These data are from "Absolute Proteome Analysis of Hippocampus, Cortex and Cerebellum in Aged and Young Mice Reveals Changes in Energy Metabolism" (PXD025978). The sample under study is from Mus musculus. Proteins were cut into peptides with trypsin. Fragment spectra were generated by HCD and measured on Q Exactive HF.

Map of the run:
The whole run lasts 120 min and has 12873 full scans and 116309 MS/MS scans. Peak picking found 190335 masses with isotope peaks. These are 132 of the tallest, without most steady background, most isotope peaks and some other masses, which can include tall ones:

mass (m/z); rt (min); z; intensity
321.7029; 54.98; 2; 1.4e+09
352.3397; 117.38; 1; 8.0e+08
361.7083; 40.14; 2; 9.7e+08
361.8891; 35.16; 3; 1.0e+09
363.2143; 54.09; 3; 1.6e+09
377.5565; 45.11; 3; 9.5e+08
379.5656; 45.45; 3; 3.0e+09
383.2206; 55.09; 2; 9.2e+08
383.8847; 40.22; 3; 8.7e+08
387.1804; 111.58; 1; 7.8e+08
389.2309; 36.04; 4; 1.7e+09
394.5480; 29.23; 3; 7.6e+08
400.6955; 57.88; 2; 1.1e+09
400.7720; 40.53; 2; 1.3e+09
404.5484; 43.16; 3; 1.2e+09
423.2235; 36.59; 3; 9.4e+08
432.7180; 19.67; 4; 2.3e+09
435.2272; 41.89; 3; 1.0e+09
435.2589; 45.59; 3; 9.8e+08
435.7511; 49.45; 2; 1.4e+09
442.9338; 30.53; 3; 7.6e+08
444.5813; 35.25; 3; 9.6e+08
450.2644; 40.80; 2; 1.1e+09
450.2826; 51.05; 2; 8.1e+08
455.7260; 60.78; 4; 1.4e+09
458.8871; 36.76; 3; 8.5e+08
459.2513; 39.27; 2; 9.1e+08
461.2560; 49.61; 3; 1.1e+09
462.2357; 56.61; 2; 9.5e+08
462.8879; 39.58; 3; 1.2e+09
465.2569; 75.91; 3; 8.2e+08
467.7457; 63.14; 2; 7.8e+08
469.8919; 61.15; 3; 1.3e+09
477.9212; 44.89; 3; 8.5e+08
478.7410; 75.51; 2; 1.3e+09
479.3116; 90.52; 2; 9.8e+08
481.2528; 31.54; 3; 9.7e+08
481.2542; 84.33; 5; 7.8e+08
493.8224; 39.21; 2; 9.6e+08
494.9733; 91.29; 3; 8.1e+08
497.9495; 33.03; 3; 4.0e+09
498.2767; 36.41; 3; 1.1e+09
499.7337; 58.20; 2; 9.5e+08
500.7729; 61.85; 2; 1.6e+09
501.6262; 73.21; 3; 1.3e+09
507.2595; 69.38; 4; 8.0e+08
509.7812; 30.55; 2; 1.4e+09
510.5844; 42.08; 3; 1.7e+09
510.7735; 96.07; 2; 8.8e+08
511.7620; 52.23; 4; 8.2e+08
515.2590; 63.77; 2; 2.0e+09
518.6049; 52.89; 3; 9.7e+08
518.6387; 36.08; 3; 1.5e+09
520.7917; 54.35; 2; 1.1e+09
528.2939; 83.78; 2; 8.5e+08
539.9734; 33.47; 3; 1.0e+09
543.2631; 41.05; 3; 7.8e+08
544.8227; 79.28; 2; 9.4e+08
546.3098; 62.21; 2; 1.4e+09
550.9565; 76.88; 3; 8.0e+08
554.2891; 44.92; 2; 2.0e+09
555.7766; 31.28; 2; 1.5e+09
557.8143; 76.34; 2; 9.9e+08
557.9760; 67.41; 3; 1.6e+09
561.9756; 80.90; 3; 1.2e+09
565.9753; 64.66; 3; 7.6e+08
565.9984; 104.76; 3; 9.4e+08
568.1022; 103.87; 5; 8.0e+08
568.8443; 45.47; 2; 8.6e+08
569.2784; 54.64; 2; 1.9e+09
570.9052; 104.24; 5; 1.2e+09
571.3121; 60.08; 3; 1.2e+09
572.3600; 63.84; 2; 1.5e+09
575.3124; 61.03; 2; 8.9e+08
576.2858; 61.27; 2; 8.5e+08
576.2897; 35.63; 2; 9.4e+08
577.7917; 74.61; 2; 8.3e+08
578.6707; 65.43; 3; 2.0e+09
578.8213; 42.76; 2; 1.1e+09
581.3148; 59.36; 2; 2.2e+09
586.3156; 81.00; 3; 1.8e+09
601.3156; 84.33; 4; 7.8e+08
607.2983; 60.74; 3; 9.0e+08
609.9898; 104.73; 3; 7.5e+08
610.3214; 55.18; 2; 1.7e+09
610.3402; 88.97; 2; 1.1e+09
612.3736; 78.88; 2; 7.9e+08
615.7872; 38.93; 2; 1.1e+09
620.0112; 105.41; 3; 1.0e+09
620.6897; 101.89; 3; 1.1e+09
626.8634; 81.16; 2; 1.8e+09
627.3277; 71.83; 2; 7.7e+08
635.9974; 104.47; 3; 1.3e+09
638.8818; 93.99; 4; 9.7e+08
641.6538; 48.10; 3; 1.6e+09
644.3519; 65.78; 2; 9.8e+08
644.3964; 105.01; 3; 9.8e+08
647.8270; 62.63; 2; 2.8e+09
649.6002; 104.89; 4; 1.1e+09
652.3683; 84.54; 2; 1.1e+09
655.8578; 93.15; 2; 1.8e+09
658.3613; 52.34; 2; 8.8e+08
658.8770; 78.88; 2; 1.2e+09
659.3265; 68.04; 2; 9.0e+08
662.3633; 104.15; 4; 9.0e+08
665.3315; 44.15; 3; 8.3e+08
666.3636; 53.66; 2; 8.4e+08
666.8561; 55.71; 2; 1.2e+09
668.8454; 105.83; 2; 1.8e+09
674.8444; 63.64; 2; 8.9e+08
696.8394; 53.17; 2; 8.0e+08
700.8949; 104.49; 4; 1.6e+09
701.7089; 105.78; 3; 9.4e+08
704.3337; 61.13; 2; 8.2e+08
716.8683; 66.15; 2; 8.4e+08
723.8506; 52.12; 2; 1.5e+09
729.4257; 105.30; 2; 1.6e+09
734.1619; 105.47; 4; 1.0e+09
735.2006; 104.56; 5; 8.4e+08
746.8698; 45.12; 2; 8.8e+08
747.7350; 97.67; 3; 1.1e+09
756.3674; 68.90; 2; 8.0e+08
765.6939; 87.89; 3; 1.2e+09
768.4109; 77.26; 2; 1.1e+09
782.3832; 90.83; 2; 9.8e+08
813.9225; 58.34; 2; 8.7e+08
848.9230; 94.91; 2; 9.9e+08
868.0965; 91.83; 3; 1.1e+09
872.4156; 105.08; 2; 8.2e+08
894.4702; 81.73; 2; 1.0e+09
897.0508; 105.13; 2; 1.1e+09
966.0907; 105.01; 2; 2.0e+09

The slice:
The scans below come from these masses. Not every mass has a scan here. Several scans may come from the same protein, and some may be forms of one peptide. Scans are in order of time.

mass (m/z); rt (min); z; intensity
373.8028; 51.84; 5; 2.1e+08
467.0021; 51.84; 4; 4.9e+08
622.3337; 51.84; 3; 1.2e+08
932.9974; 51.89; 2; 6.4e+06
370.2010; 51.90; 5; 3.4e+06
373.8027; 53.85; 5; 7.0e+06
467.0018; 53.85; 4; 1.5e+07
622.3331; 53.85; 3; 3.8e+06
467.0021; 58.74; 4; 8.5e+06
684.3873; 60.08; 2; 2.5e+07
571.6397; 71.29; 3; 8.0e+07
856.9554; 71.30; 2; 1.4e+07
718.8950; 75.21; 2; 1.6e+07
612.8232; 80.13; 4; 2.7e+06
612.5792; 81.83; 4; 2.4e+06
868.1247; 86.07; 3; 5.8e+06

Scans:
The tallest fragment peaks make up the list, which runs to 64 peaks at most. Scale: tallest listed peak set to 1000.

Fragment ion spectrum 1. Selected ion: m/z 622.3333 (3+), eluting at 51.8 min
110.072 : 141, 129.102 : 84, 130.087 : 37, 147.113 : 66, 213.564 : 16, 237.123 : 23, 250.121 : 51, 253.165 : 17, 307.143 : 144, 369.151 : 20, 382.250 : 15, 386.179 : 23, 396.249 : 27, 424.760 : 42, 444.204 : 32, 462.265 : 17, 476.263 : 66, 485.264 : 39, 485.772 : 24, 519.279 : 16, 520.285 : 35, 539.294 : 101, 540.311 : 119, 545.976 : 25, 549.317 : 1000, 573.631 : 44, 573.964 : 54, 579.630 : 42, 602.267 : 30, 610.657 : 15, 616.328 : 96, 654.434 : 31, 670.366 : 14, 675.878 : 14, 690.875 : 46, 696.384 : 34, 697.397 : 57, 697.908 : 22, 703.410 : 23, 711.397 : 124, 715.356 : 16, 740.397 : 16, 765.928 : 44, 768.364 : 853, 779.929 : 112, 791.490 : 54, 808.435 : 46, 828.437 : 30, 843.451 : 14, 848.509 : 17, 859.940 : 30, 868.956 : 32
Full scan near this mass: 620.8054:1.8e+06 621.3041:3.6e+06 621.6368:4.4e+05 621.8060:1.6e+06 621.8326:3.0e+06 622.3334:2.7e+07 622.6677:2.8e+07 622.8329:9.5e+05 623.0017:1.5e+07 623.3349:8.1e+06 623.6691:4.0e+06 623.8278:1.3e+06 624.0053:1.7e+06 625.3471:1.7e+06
Identified fragments: 549.317: y10²⁺, 768.364: b8, 307.143: y3, 110.072: H immonium, 711.397: b14²⁺, 540.311: y10-H2O²⁺, 779.929: b15²⁺, 616.328: precursor-H2O³⁺, 129.102: y1-H2O, 147.113: y1, 250.121: y2, 690.875: y13²⁺, 808.435: b16²⁺, 130.087: y1-NH3, 444.204: y4, 828.437: y8, 859.940: b17²⁺, 602.267: y6, 545.976: y15³⁺, 386.179: b4, 369.151: b4-NH3, 715.356: y7, 519.279: b10²⁺, 675.878: b13²⁺
Possible peptides:
  GGDRVPADLRIISAHGCK - confident, 99%

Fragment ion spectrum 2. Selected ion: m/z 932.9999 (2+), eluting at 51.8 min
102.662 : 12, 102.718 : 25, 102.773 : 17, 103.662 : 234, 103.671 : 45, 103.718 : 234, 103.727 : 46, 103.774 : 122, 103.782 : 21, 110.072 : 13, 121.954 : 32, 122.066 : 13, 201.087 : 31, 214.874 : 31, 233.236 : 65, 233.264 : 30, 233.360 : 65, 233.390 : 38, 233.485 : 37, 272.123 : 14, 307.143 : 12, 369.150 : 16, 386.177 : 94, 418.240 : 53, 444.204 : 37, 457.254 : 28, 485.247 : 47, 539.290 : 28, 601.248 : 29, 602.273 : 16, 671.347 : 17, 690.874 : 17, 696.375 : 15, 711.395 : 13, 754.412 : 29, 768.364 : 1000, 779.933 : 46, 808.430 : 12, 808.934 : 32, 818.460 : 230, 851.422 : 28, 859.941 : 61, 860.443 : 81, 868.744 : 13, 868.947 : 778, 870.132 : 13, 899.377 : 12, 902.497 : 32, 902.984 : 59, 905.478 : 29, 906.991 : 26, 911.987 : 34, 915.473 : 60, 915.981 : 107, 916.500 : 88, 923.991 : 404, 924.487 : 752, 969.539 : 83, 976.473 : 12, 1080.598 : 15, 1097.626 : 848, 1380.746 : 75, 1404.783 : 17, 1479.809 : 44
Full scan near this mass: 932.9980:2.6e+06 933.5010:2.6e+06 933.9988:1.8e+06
The same neutral mass as scan 1, in a different charge state and at about the same time. Recurring here: scan 1's b14²⁺, b15²⁺, b16²⁺, b17²⁺, y3, y4, y6 and y13²⁺.
Identified fragments: 768.364: b8, 1097.626: y10, 924.487: precursor-NH3²⁺, 923.991: precursor-H2O²⁺, 818.460: y15²⁺, 386.177: b4, 860.443: b17²⁺ iso1, 1380.746: y13, 859.941: b17²⁺, 485.247: b5, 779.933: b15²⁺, 1479.809: y14, 444.204: y4, 457.254: a5, 851.422: b17-NH3²⁺, 690.874: y13²⁺, 602.273: y6, 369.150: b4-NH3, 1080.598: y10-NH3, 110.072: H immonium, 711.395: b14²⁺, 808.430: b16²⁺, 307.143: y3
Possible peptides:
  GGDRVPADLRIISAHGCK - confident, 99%

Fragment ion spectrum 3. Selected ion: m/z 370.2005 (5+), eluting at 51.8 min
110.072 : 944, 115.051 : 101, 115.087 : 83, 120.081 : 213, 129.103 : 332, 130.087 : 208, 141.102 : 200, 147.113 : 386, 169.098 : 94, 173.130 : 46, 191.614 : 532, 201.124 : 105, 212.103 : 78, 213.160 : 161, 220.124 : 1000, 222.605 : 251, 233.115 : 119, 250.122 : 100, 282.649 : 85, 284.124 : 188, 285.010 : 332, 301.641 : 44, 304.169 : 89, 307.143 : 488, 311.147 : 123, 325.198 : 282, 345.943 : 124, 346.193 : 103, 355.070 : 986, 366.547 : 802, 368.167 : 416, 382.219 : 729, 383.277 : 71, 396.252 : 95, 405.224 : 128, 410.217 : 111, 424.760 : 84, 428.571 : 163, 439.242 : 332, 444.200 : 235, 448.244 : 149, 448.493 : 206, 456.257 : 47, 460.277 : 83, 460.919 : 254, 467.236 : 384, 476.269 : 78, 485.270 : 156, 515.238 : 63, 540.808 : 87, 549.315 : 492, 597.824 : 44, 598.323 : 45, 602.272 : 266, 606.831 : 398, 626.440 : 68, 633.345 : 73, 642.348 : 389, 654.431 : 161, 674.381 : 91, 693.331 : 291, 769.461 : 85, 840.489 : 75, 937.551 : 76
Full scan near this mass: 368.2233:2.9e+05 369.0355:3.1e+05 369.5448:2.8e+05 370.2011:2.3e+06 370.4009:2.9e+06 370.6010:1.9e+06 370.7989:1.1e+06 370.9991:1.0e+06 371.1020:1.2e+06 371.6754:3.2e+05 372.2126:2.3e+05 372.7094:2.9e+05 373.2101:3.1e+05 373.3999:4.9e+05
Relative to scan 1, this peptide measures about 18.01 Da lighter. The peaks in common include scan 1's y1, y2, y3, y4, y6 and y10²⁺. Moved by the same mass: that scan's b4 to 368.167.
Identified fragments: 110.072: H immonium, 366.547: y10³⁺, 549.315: y10²⁺, 307.143: y3, 368.167: b4, 606.831: y11²⁺, 642.348: y12²⁺, 147.113: y1, 467.236: b5, 439.242: a5, 129.103: y1-H2O, 602.272: y6, 460.919: y13³⁺, 222.605: y4²⁺, 444.200: y4, 130.087: y1-NH3, 141.102: internal-PA-CO, 284.124: internal-PAD, 428.571: y12³⁺, 311.147: internal-GD[-18.0106]R, 410.217: internal-GD[-18.0106]RV, 201.124: internal-IS, 115.051: b2, 250.122: y2, 169.098: internal-PA, 540.808: y10-NH3²⁺, 282.649: b6²⁺, 633.345: y12-H2O²⁺, 383.277: internal-LRI, 515.238: y5, 456.257: internal-ADLR, 173.130: internal-IS-CO, 598.323: y11-H2O²⁺ iso1, 597.824: y11-H2O²⁺, 301.641: y6²⁺
Possible peptides:
  GGD[-18.0106]RVPADLRIISAHGCK - fairly confident, 85%
  something unlisted - doubtful, 15%

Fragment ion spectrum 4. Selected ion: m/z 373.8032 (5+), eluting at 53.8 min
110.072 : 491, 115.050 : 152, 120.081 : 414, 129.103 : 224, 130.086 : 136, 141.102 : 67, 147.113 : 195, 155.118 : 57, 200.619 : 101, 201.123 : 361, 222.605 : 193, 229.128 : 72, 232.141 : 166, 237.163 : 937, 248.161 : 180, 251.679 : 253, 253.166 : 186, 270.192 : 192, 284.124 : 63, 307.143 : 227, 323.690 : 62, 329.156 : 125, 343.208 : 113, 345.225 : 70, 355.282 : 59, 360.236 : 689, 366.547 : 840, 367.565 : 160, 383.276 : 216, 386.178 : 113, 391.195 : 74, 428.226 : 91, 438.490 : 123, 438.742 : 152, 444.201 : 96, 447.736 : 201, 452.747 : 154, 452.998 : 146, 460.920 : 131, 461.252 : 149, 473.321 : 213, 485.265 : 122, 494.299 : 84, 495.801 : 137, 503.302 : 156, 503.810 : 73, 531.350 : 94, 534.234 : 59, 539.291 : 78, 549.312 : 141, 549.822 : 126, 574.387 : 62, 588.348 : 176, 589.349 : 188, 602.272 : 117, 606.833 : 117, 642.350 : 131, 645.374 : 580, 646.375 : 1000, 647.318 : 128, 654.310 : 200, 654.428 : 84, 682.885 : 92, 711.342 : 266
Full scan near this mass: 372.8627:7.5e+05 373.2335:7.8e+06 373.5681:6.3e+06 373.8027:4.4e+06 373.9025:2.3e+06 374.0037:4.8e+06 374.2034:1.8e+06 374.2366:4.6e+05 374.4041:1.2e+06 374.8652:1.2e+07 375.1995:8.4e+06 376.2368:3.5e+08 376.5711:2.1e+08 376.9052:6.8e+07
Same neutral mass as scan 1, at another charge, but 2 min later. Shared peaks include that scan's b4, y1, y3, y4, y6 and y10²⁺.
Identified fragments: 366.547: y10³⁺, 110.072: H immonium, 307.143: y3, 129.103: y1-H2O, 147.113: y1, 222.605: y4²⁺, 115.050: b2, 461.252: y13³⁺ iso1, 549.312: y10²⁺, 130.086: y1-NH3, 460.920: y13³⁺, 642.350: y12²⁺, 329.156: internal-GDR, 602.272: y6, 606.833: y11²⁺, 386.178: b4, 444.201: y4, 428.226: internal-GDRV, 539.291: b16³⁺, 284.124: internal-PAD
Possible peptides:
  GGDRVPADLRIISAHGCK - confident, 99%
Probably mixed in: IRIFDLGRK, 3+, precursor 373.23. Ions: 270.192: b2, 360.236: y3, 383.276: b3, 473.321: y4, 588.348: y5, 645.374: b5

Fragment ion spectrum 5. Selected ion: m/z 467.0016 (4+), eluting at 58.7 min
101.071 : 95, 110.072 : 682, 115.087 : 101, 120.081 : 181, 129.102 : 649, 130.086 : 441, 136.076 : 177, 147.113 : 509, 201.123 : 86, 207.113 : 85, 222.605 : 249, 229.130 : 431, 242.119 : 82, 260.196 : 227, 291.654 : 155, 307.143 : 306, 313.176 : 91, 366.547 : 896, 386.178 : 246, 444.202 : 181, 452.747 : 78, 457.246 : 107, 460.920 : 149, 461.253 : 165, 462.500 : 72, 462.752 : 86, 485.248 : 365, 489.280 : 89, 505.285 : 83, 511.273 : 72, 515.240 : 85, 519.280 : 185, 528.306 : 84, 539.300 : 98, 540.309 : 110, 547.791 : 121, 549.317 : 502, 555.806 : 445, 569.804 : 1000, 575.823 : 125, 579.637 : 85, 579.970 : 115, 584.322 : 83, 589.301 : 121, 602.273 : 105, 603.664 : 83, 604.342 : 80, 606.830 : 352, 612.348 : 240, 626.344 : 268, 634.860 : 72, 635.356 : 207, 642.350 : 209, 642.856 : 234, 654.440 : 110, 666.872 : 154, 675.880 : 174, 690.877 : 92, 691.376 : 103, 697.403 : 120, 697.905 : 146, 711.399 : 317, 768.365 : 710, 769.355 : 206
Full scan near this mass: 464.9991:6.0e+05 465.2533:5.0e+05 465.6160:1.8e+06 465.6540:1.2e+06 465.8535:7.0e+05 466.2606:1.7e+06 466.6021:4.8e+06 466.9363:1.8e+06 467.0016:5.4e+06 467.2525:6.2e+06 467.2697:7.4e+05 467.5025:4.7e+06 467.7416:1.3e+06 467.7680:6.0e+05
The same neutral mass as scan 1, in a different charge state, but 7 min later. Recurring here: that scan's b13²⁺, b14²⁺, y1, y3, y4, y6, y10²⁺ and y13²⁺.
Identified fragments: 366.547: y10³⁺, 768.365: b8, 110.072: H immonium, 129.102: y1-H2O, 147.113: y1, 549.317: y10²⁺, 130.086: y1-NH3, 485.248: b5, 606.830: y11²⁺, 711.399: b14²⁺, 307.143: y3, 222.605: y4²⁺, 386.178: b4, 642.856: y12²⁺ iso1, 642.350: y12²⁺, 519.280: b10²⁺, 444.202: y4, 675.880: b13²⁺, 461.253: y13³⁺ iso1, 291.654: b6²⁺, 666.872: b13-H2O²⁺, 460.920: y13³⁺, 575.823: b11²⁺, 540.309: y10-H2O²⁺, 602.273: y6, 691.376: y13²⁺ iso1, 539.300: b16³⁺, 690.877: y13²⁺, 201.123: internal-IS, 462.752: precursor-H2O⁴⁺ iso1, 515.240: y5, 584.322: y16³⁺, 452.747: y17⁴⁺, 462.500: precursor-H2O⁴⁺
Possible peptides:
  GGDRVPADLRIISAHGCK - confident, 99%

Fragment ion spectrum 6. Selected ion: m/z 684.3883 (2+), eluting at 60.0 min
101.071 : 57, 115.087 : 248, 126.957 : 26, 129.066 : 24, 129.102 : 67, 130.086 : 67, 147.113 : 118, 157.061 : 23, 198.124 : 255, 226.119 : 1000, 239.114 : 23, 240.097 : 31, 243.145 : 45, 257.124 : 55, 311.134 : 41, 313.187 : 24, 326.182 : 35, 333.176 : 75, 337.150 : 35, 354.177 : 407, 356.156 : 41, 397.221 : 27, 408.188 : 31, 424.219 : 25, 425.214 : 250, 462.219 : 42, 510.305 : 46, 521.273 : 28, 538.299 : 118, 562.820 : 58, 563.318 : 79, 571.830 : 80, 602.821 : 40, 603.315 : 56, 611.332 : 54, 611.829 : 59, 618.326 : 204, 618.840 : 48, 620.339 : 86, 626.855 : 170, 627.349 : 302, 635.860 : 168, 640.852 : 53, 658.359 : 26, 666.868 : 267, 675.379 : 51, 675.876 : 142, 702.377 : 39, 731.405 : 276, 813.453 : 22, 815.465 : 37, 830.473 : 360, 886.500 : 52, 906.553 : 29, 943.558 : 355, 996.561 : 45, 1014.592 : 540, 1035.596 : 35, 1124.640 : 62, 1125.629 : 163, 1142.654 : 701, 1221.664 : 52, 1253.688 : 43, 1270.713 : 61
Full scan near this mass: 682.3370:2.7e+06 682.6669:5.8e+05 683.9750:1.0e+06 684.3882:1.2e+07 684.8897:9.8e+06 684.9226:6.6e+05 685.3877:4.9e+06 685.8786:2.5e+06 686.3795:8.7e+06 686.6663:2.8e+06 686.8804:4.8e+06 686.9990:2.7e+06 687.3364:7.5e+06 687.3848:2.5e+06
Identified fragments: 226.119: b2, 1142.654: y10, 1014.592: y9, 354.177: b3, 830.473: y7, 943.558: y8, 627.349: y11-NH3²⁺, 731.405: y6, 198.124: a2, 425.214: b4, 618.326: y5, 626.855: y11-H2O²⁺, 635.860: y11²⁺, 1125.629: y10-NH3, 675.876: precursor-NH3²⁺, 147.113: y1, 538.299: b5, 620.339: b6-NH3, 571.830: y10²⁺, 563.318: y10-NH3²⁺, 333.176: y3, 130.086: y1-NH3, 129.102: y1-H2O, 1124.640: y10-H2O, 1270.713: y11, 611.829: b11²⁺ iso1, 562.820: y10-H2O²⁺, 101.071: Q immonium, 257.124: internal-QQ, 611.332: b11²⁺, 1221.664: b11, 675.379: precursor-H2O²⁺, 510.305: a5, 1253.688: y11-NH3, 462.219: y4, 602.821: b11-NH3²⁺, 1035.596: b9, 326.182: a3, 337.150: b3-NH3, 408.188: b4-NH3, 906.553: b8, 521.273: b5-NH3, 397.221: a4, 313.187: internal-QAL, 813.453: y7-NH3
Possible peptides:
  PQQALVIREGEK - confident, 99%

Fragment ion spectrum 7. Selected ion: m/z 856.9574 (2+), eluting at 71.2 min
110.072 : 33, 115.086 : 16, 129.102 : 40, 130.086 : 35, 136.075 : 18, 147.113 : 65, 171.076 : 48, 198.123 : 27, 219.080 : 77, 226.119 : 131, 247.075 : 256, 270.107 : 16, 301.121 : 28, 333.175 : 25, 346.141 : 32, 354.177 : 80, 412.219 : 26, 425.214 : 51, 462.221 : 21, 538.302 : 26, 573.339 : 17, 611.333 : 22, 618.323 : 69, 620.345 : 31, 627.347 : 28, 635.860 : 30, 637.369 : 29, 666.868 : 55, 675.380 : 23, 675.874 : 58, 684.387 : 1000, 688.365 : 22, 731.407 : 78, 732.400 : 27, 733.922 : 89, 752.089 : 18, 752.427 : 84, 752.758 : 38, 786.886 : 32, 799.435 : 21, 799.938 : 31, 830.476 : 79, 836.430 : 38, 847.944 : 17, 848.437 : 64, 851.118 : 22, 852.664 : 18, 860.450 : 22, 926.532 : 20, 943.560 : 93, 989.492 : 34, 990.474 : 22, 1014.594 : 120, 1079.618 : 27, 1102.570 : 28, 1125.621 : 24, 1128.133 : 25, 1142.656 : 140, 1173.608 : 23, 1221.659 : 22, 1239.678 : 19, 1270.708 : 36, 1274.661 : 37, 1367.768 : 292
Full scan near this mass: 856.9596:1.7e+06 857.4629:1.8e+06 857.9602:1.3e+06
Compared with scan 6, this peptide measures about 345.14 Da heavier. Recurring here: scan 6's y5, y6, y7, y8, y9, y10, y11 and y11²⁺.
Identified fragments: 684.387: y12²⁺, 1367.768: y12, 247.075: b2, 1142.656: y10, 226.119: internal-PQ, 1014.594: y9, 943.560: y8, 733.922: y13²⁺, 354.177: internal-PQQ, 830.476: y7, 731.407: y6, 219.080: a2, 618.323: y5, 147.113: y1, 848.437: precursor-NH3²⁺, 675.874: y12-NH3²⁺, 425.214: internal-PQQA, 129.102: y1-H2O, 1270.708: y11, 130.086: y1-NH3, 346.141: b3, 799.938: y14²⁺ iso1, 635.860: y11²⁺, 637.369: internal-PQQALV, 627.347: y11-NH3²⁺, 198.123: internal-PQ-CO, 538.302: internal-PQQAL, 333.175: y3, 1125.621: y10-NH3, 675.380: y12-H2O²⁺, 799.435: y14²⁺, 462.221: y4, 926.532: y8-NH3, 847.944: precursor-H2O²⁺
Possible peptides:
  N[+0.9840]MVPQQALVIREGEK - confident, 99%

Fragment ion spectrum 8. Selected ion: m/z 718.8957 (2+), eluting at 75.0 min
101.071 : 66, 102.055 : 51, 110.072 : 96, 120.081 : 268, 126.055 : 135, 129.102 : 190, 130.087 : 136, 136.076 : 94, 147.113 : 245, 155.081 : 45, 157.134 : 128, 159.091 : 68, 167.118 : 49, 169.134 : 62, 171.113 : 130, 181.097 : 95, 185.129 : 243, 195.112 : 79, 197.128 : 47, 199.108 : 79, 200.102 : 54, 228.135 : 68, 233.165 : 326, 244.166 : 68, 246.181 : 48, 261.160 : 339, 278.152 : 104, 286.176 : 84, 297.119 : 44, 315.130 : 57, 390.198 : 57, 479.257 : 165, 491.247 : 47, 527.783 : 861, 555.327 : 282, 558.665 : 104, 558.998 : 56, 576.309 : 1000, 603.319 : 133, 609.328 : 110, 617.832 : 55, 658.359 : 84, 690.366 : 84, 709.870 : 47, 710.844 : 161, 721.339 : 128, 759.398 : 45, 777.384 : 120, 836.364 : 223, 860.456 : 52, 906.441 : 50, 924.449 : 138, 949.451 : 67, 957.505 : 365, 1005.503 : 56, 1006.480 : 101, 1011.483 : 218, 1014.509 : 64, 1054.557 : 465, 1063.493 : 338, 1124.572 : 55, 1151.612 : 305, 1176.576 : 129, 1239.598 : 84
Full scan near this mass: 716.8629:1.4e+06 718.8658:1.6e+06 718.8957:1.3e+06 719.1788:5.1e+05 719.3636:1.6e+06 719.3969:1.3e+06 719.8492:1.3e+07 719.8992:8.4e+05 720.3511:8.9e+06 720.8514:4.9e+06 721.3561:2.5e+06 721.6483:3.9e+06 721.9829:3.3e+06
Identified fragments: 576.309: y10²⁺, 527.783: y9²⁺, 1054.557: y9, 957.505: y8, 1151.612: y10, 147.113: y1, 185.129: b2, 129.102: y1-H2O, 479.257: y8²⁺, 130.087: y1-NH3, 171.113: internal-TP-CO, 157.134: a2, 181.097: internal-TP-H2O, 286.176: b3, 658.359: y5, 195.112: internal-PP, 199.108: internal-TP, 159.091: W immonium, 617.832: y11-H2O²⁺, 860.456: y7, 102.055: E immonium, 167.118: b2-H2O, 246.181: y2, 759.398: y6
Possible peptides:
  ALTPPPTTPEWVK - confident, 99%

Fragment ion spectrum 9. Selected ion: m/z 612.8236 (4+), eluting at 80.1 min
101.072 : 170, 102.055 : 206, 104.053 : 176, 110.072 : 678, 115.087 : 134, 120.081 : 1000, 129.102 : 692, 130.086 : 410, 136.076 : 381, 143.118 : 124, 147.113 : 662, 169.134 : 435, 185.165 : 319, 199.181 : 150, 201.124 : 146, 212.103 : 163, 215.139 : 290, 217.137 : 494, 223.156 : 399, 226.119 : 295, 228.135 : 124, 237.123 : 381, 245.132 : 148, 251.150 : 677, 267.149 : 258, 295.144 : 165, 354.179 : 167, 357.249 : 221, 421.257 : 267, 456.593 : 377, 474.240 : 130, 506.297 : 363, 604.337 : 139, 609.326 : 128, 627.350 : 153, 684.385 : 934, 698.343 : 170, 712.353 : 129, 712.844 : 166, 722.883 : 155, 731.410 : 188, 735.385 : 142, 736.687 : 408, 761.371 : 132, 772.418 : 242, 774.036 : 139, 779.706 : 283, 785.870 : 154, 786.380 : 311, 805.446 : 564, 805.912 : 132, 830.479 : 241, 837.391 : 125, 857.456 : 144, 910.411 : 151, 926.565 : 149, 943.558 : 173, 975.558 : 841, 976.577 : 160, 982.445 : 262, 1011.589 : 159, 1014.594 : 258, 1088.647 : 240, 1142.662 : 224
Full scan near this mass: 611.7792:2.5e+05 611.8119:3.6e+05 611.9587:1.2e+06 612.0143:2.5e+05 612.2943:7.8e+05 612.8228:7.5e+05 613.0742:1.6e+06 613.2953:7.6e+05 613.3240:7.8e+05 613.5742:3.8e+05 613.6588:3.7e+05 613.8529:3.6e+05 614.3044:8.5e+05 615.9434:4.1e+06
Against scan 7, this peptide measures about 735.37 Da heavier. The peaks in common include scan 7's y1, y6, y7, y8, y9, y10 and y12²⁺. Shifted by that mass: scan 7's b2 to 982.445 (b8 here).
Identified fragments: 120.081: F immonium, 684.385: y12²⁺, 129.102: y1-H2O, 147.113: y1, 217.137: a2, 130.086: y1-NH3, 456.593: y12³⁺, 982.445: b8, 1014.594: y9, 830.479: y7, 1142.662: y10, 102.055: E immonium, 731.410: y6, 104.053: M immonium, 943.558: y8, 101.072: Q immonium, 354.179: internal-PQQ, 627.350: y11-NH3²⁺, 245.132: b2, 735.385: y19³⁺, 474.240: internal-KN[+0.9840]MV
Possible peptides:
  IMESFKN[+0.9840]MVPQQALVIREGEK - leaning, 80%
  something unlisted - doubtful, 20%

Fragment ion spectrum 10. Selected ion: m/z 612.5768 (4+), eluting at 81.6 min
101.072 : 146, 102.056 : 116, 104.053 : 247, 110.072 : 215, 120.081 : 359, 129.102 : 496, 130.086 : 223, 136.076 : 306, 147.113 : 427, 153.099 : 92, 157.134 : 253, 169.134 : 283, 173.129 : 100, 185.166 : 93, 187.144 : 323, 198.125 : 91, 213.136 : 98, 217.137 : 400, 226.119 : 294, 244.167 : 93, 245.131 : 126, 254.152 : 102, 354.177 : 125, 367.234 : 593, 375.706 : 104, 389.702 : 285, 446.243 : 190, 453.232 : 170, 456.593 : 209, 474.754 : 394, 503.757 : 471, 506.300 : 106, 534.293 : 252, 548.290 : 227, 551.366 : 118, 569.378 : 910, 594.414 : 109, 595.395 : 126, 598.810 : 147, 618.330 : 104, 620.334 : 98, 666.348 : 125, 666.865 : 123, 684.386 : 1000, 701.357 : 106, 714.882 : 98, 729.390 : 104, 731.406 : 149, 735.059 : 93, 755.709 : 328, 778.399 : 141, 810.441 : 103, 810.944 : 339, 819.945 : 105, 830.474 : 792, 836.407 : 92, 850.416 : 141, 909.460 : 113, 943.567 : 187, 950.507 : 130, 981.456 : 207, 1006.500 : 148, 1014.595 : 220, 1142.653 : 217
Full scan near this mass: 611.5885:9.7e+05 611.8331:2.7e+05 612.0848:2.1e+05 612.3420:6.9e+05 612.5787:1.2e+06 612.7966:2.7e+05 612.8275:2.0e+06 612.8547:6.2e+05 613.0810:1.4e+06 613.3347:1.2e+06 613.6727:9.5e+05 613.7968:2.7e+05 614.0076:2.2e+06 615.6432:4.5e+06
Relative to scan 6, the neutral mass is about 1079.52 Da heavier. Recurring here: that scan's y1, y6, y7, y8, y9 and y10.
Identified fragments: 684.386: y12²⁺, 830.474: y7, 129.102: y1-H2O, 147.113: y1, 217.137: a2, 120.081: F immonium, 104.053: M immonium, 130.086: y1-NH3, 1014.595: y9, 1142.653: y10, 456.593: y12³⁺, 981.456: b8, 943.567: y8, 731.406: y6, 101.072: Q immonium, 850.416: b7, 245.131: b2, 354.177: internal-PQQ, 102.056: E immonium, 735.059: y19³⁺
Possible peptides:
  IMESFKNMVPQQALVIREGEK - confident, 99%

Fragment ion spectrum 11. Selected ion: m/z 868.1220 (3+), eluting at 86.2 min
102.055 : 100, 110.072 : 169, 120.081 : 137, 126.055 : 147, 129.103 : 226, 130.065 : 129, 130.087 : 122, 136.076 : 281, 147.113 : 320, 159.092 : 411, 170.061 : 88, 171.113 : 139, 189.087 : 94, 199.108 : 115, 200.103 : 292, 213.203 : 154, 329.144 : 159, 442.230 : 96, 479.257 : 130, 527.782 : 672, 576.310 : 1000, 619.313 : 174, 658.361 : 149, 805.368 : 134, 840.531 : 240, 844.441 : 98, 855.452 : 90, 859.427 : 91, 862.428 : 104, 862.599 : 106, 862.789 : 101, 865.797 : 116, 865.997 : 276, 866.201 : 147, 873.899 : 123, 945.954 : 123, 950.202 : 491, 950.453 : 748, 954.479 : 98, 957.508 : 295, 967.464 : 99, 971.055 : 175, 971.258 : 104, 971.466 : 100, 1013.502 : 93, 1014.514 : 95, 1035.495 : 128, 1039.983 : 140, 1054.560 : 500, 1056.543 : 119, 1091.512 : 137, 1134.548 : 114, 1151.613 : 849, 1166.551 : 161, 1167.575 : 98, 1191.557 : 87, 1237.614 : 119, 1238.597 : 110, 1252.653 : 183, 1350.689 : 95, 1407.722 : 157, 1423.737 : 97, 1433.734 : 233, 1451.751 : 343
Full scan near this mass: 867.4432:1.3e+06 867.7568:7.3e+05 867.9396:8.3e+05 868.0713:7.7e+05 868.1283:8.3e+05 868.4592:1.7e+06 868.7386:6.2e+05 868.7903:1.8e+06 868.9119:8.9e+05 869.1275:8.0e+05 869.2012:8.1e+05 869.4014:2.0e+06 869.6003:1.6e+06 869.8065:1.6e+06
Compared with scan 8, this peptide measures about 1165.57 Da heavier. The peaks in common include scan 8's y1, y5, y8, y8²⁺, y9, y9²⁺, y10 and y10²⁺. Moved by the same mass: scan 8's b2 to 1350.689 (b13 here), b3 to 1451.751 (b14 here).
Identified fragments: 576.310: y10²⁺, 1151.613: y10, 527.782: y9²⁺, 1054.560: y9, 159.092: W immonium, 1451.751: b14, 147.113: y1, 957.508: y8, 200.103: b2, 1433.734: b14-H2O, 129.103: y1-H2O, 1252.653: y11, 619.313: b12²⁺, 329.144: b3, 658.361: y5, 171.113: internal-TP-CO, 479.257: y8²⁺, 130.087: y1-NH3, 1237.614: b12, 199.108: internal-TP, 102.055: E immonium, 844.441: y16-H2O²⁺, 442.230: b4, 1350.689: b13
Possible peptides:
  AQEILARDGPN[+0.9840]ALTPPPTTPEWVK - leaning, 75%
  something unlisted - doubtful, 25%

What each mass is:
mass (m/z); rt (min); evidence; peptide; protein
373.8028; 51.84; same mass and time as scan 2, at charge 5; GGDRVPADLRIISAHGCK; Atp1a3
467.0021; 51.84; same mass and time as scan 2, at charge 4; GGDRVPADLRIISAHGCK; Atp1a3
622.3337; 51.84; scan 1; GGDRVPADLRIISAHGCK; Atp1a3
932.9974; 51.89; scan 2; GGDRVPADLRIISAHGCK; Atp1a3
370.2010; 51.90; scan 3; GGD[-18.0106]RVPADLRIISAHGCK; Atp1a3
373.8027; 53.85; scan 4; GGDRVPADLRIISAHGCK; Atp1a3
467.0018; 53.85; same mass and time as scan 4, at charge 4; GGDRVPADLRIISAHGCK; Atp1a3
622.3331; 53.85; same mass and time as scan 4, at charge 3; GGDRVPADLRIISAHGCK; Atp1a3
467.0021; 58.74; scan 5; GGDRVPADLRIISAHGCK; Atp1a3
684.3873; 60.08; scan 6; PQQALVIREGEK; Atp1a3 (or a close relative)
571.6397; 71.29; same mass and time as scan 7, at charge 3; N[+0.9840]MVPQQALVIREGEK; Atp1a3 (or a close relative)
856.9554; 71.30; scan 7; N[+0.9840]MVPQQALVIREGEK; Atp1a3 (or a close relative)
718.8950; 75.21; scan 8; ALTPPPTTPEWVK; Atp1a3 (or a close relative)
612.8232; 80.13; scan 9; IMESFKN[+0.9840]MVPQQALVIREGEK (uncertain); Atp1a3, if the peptide is right
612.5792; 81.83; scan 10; IMESFKNMVPQQALVIREGEK; Atp1a3
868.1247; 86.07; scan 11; AQEILARDGPN[+0.9840]ALTPPPTTPEWVK (uncertain); Atp1a3, if the peptide is right

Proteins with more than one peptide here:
- Scans 1, 2, 3, 4, 5, 6, 7, 8 and 10: 5 peptides of Sodium/potassium-transporting ATPase subunit alpha-3 (Atp1a3, Q6PIC6). These scans cover residues 69-81, 147-167 and 185-202 of its 1013 residues. 3 of the peptides could also come from a close relative. Scans 9 and 11 may belong here too.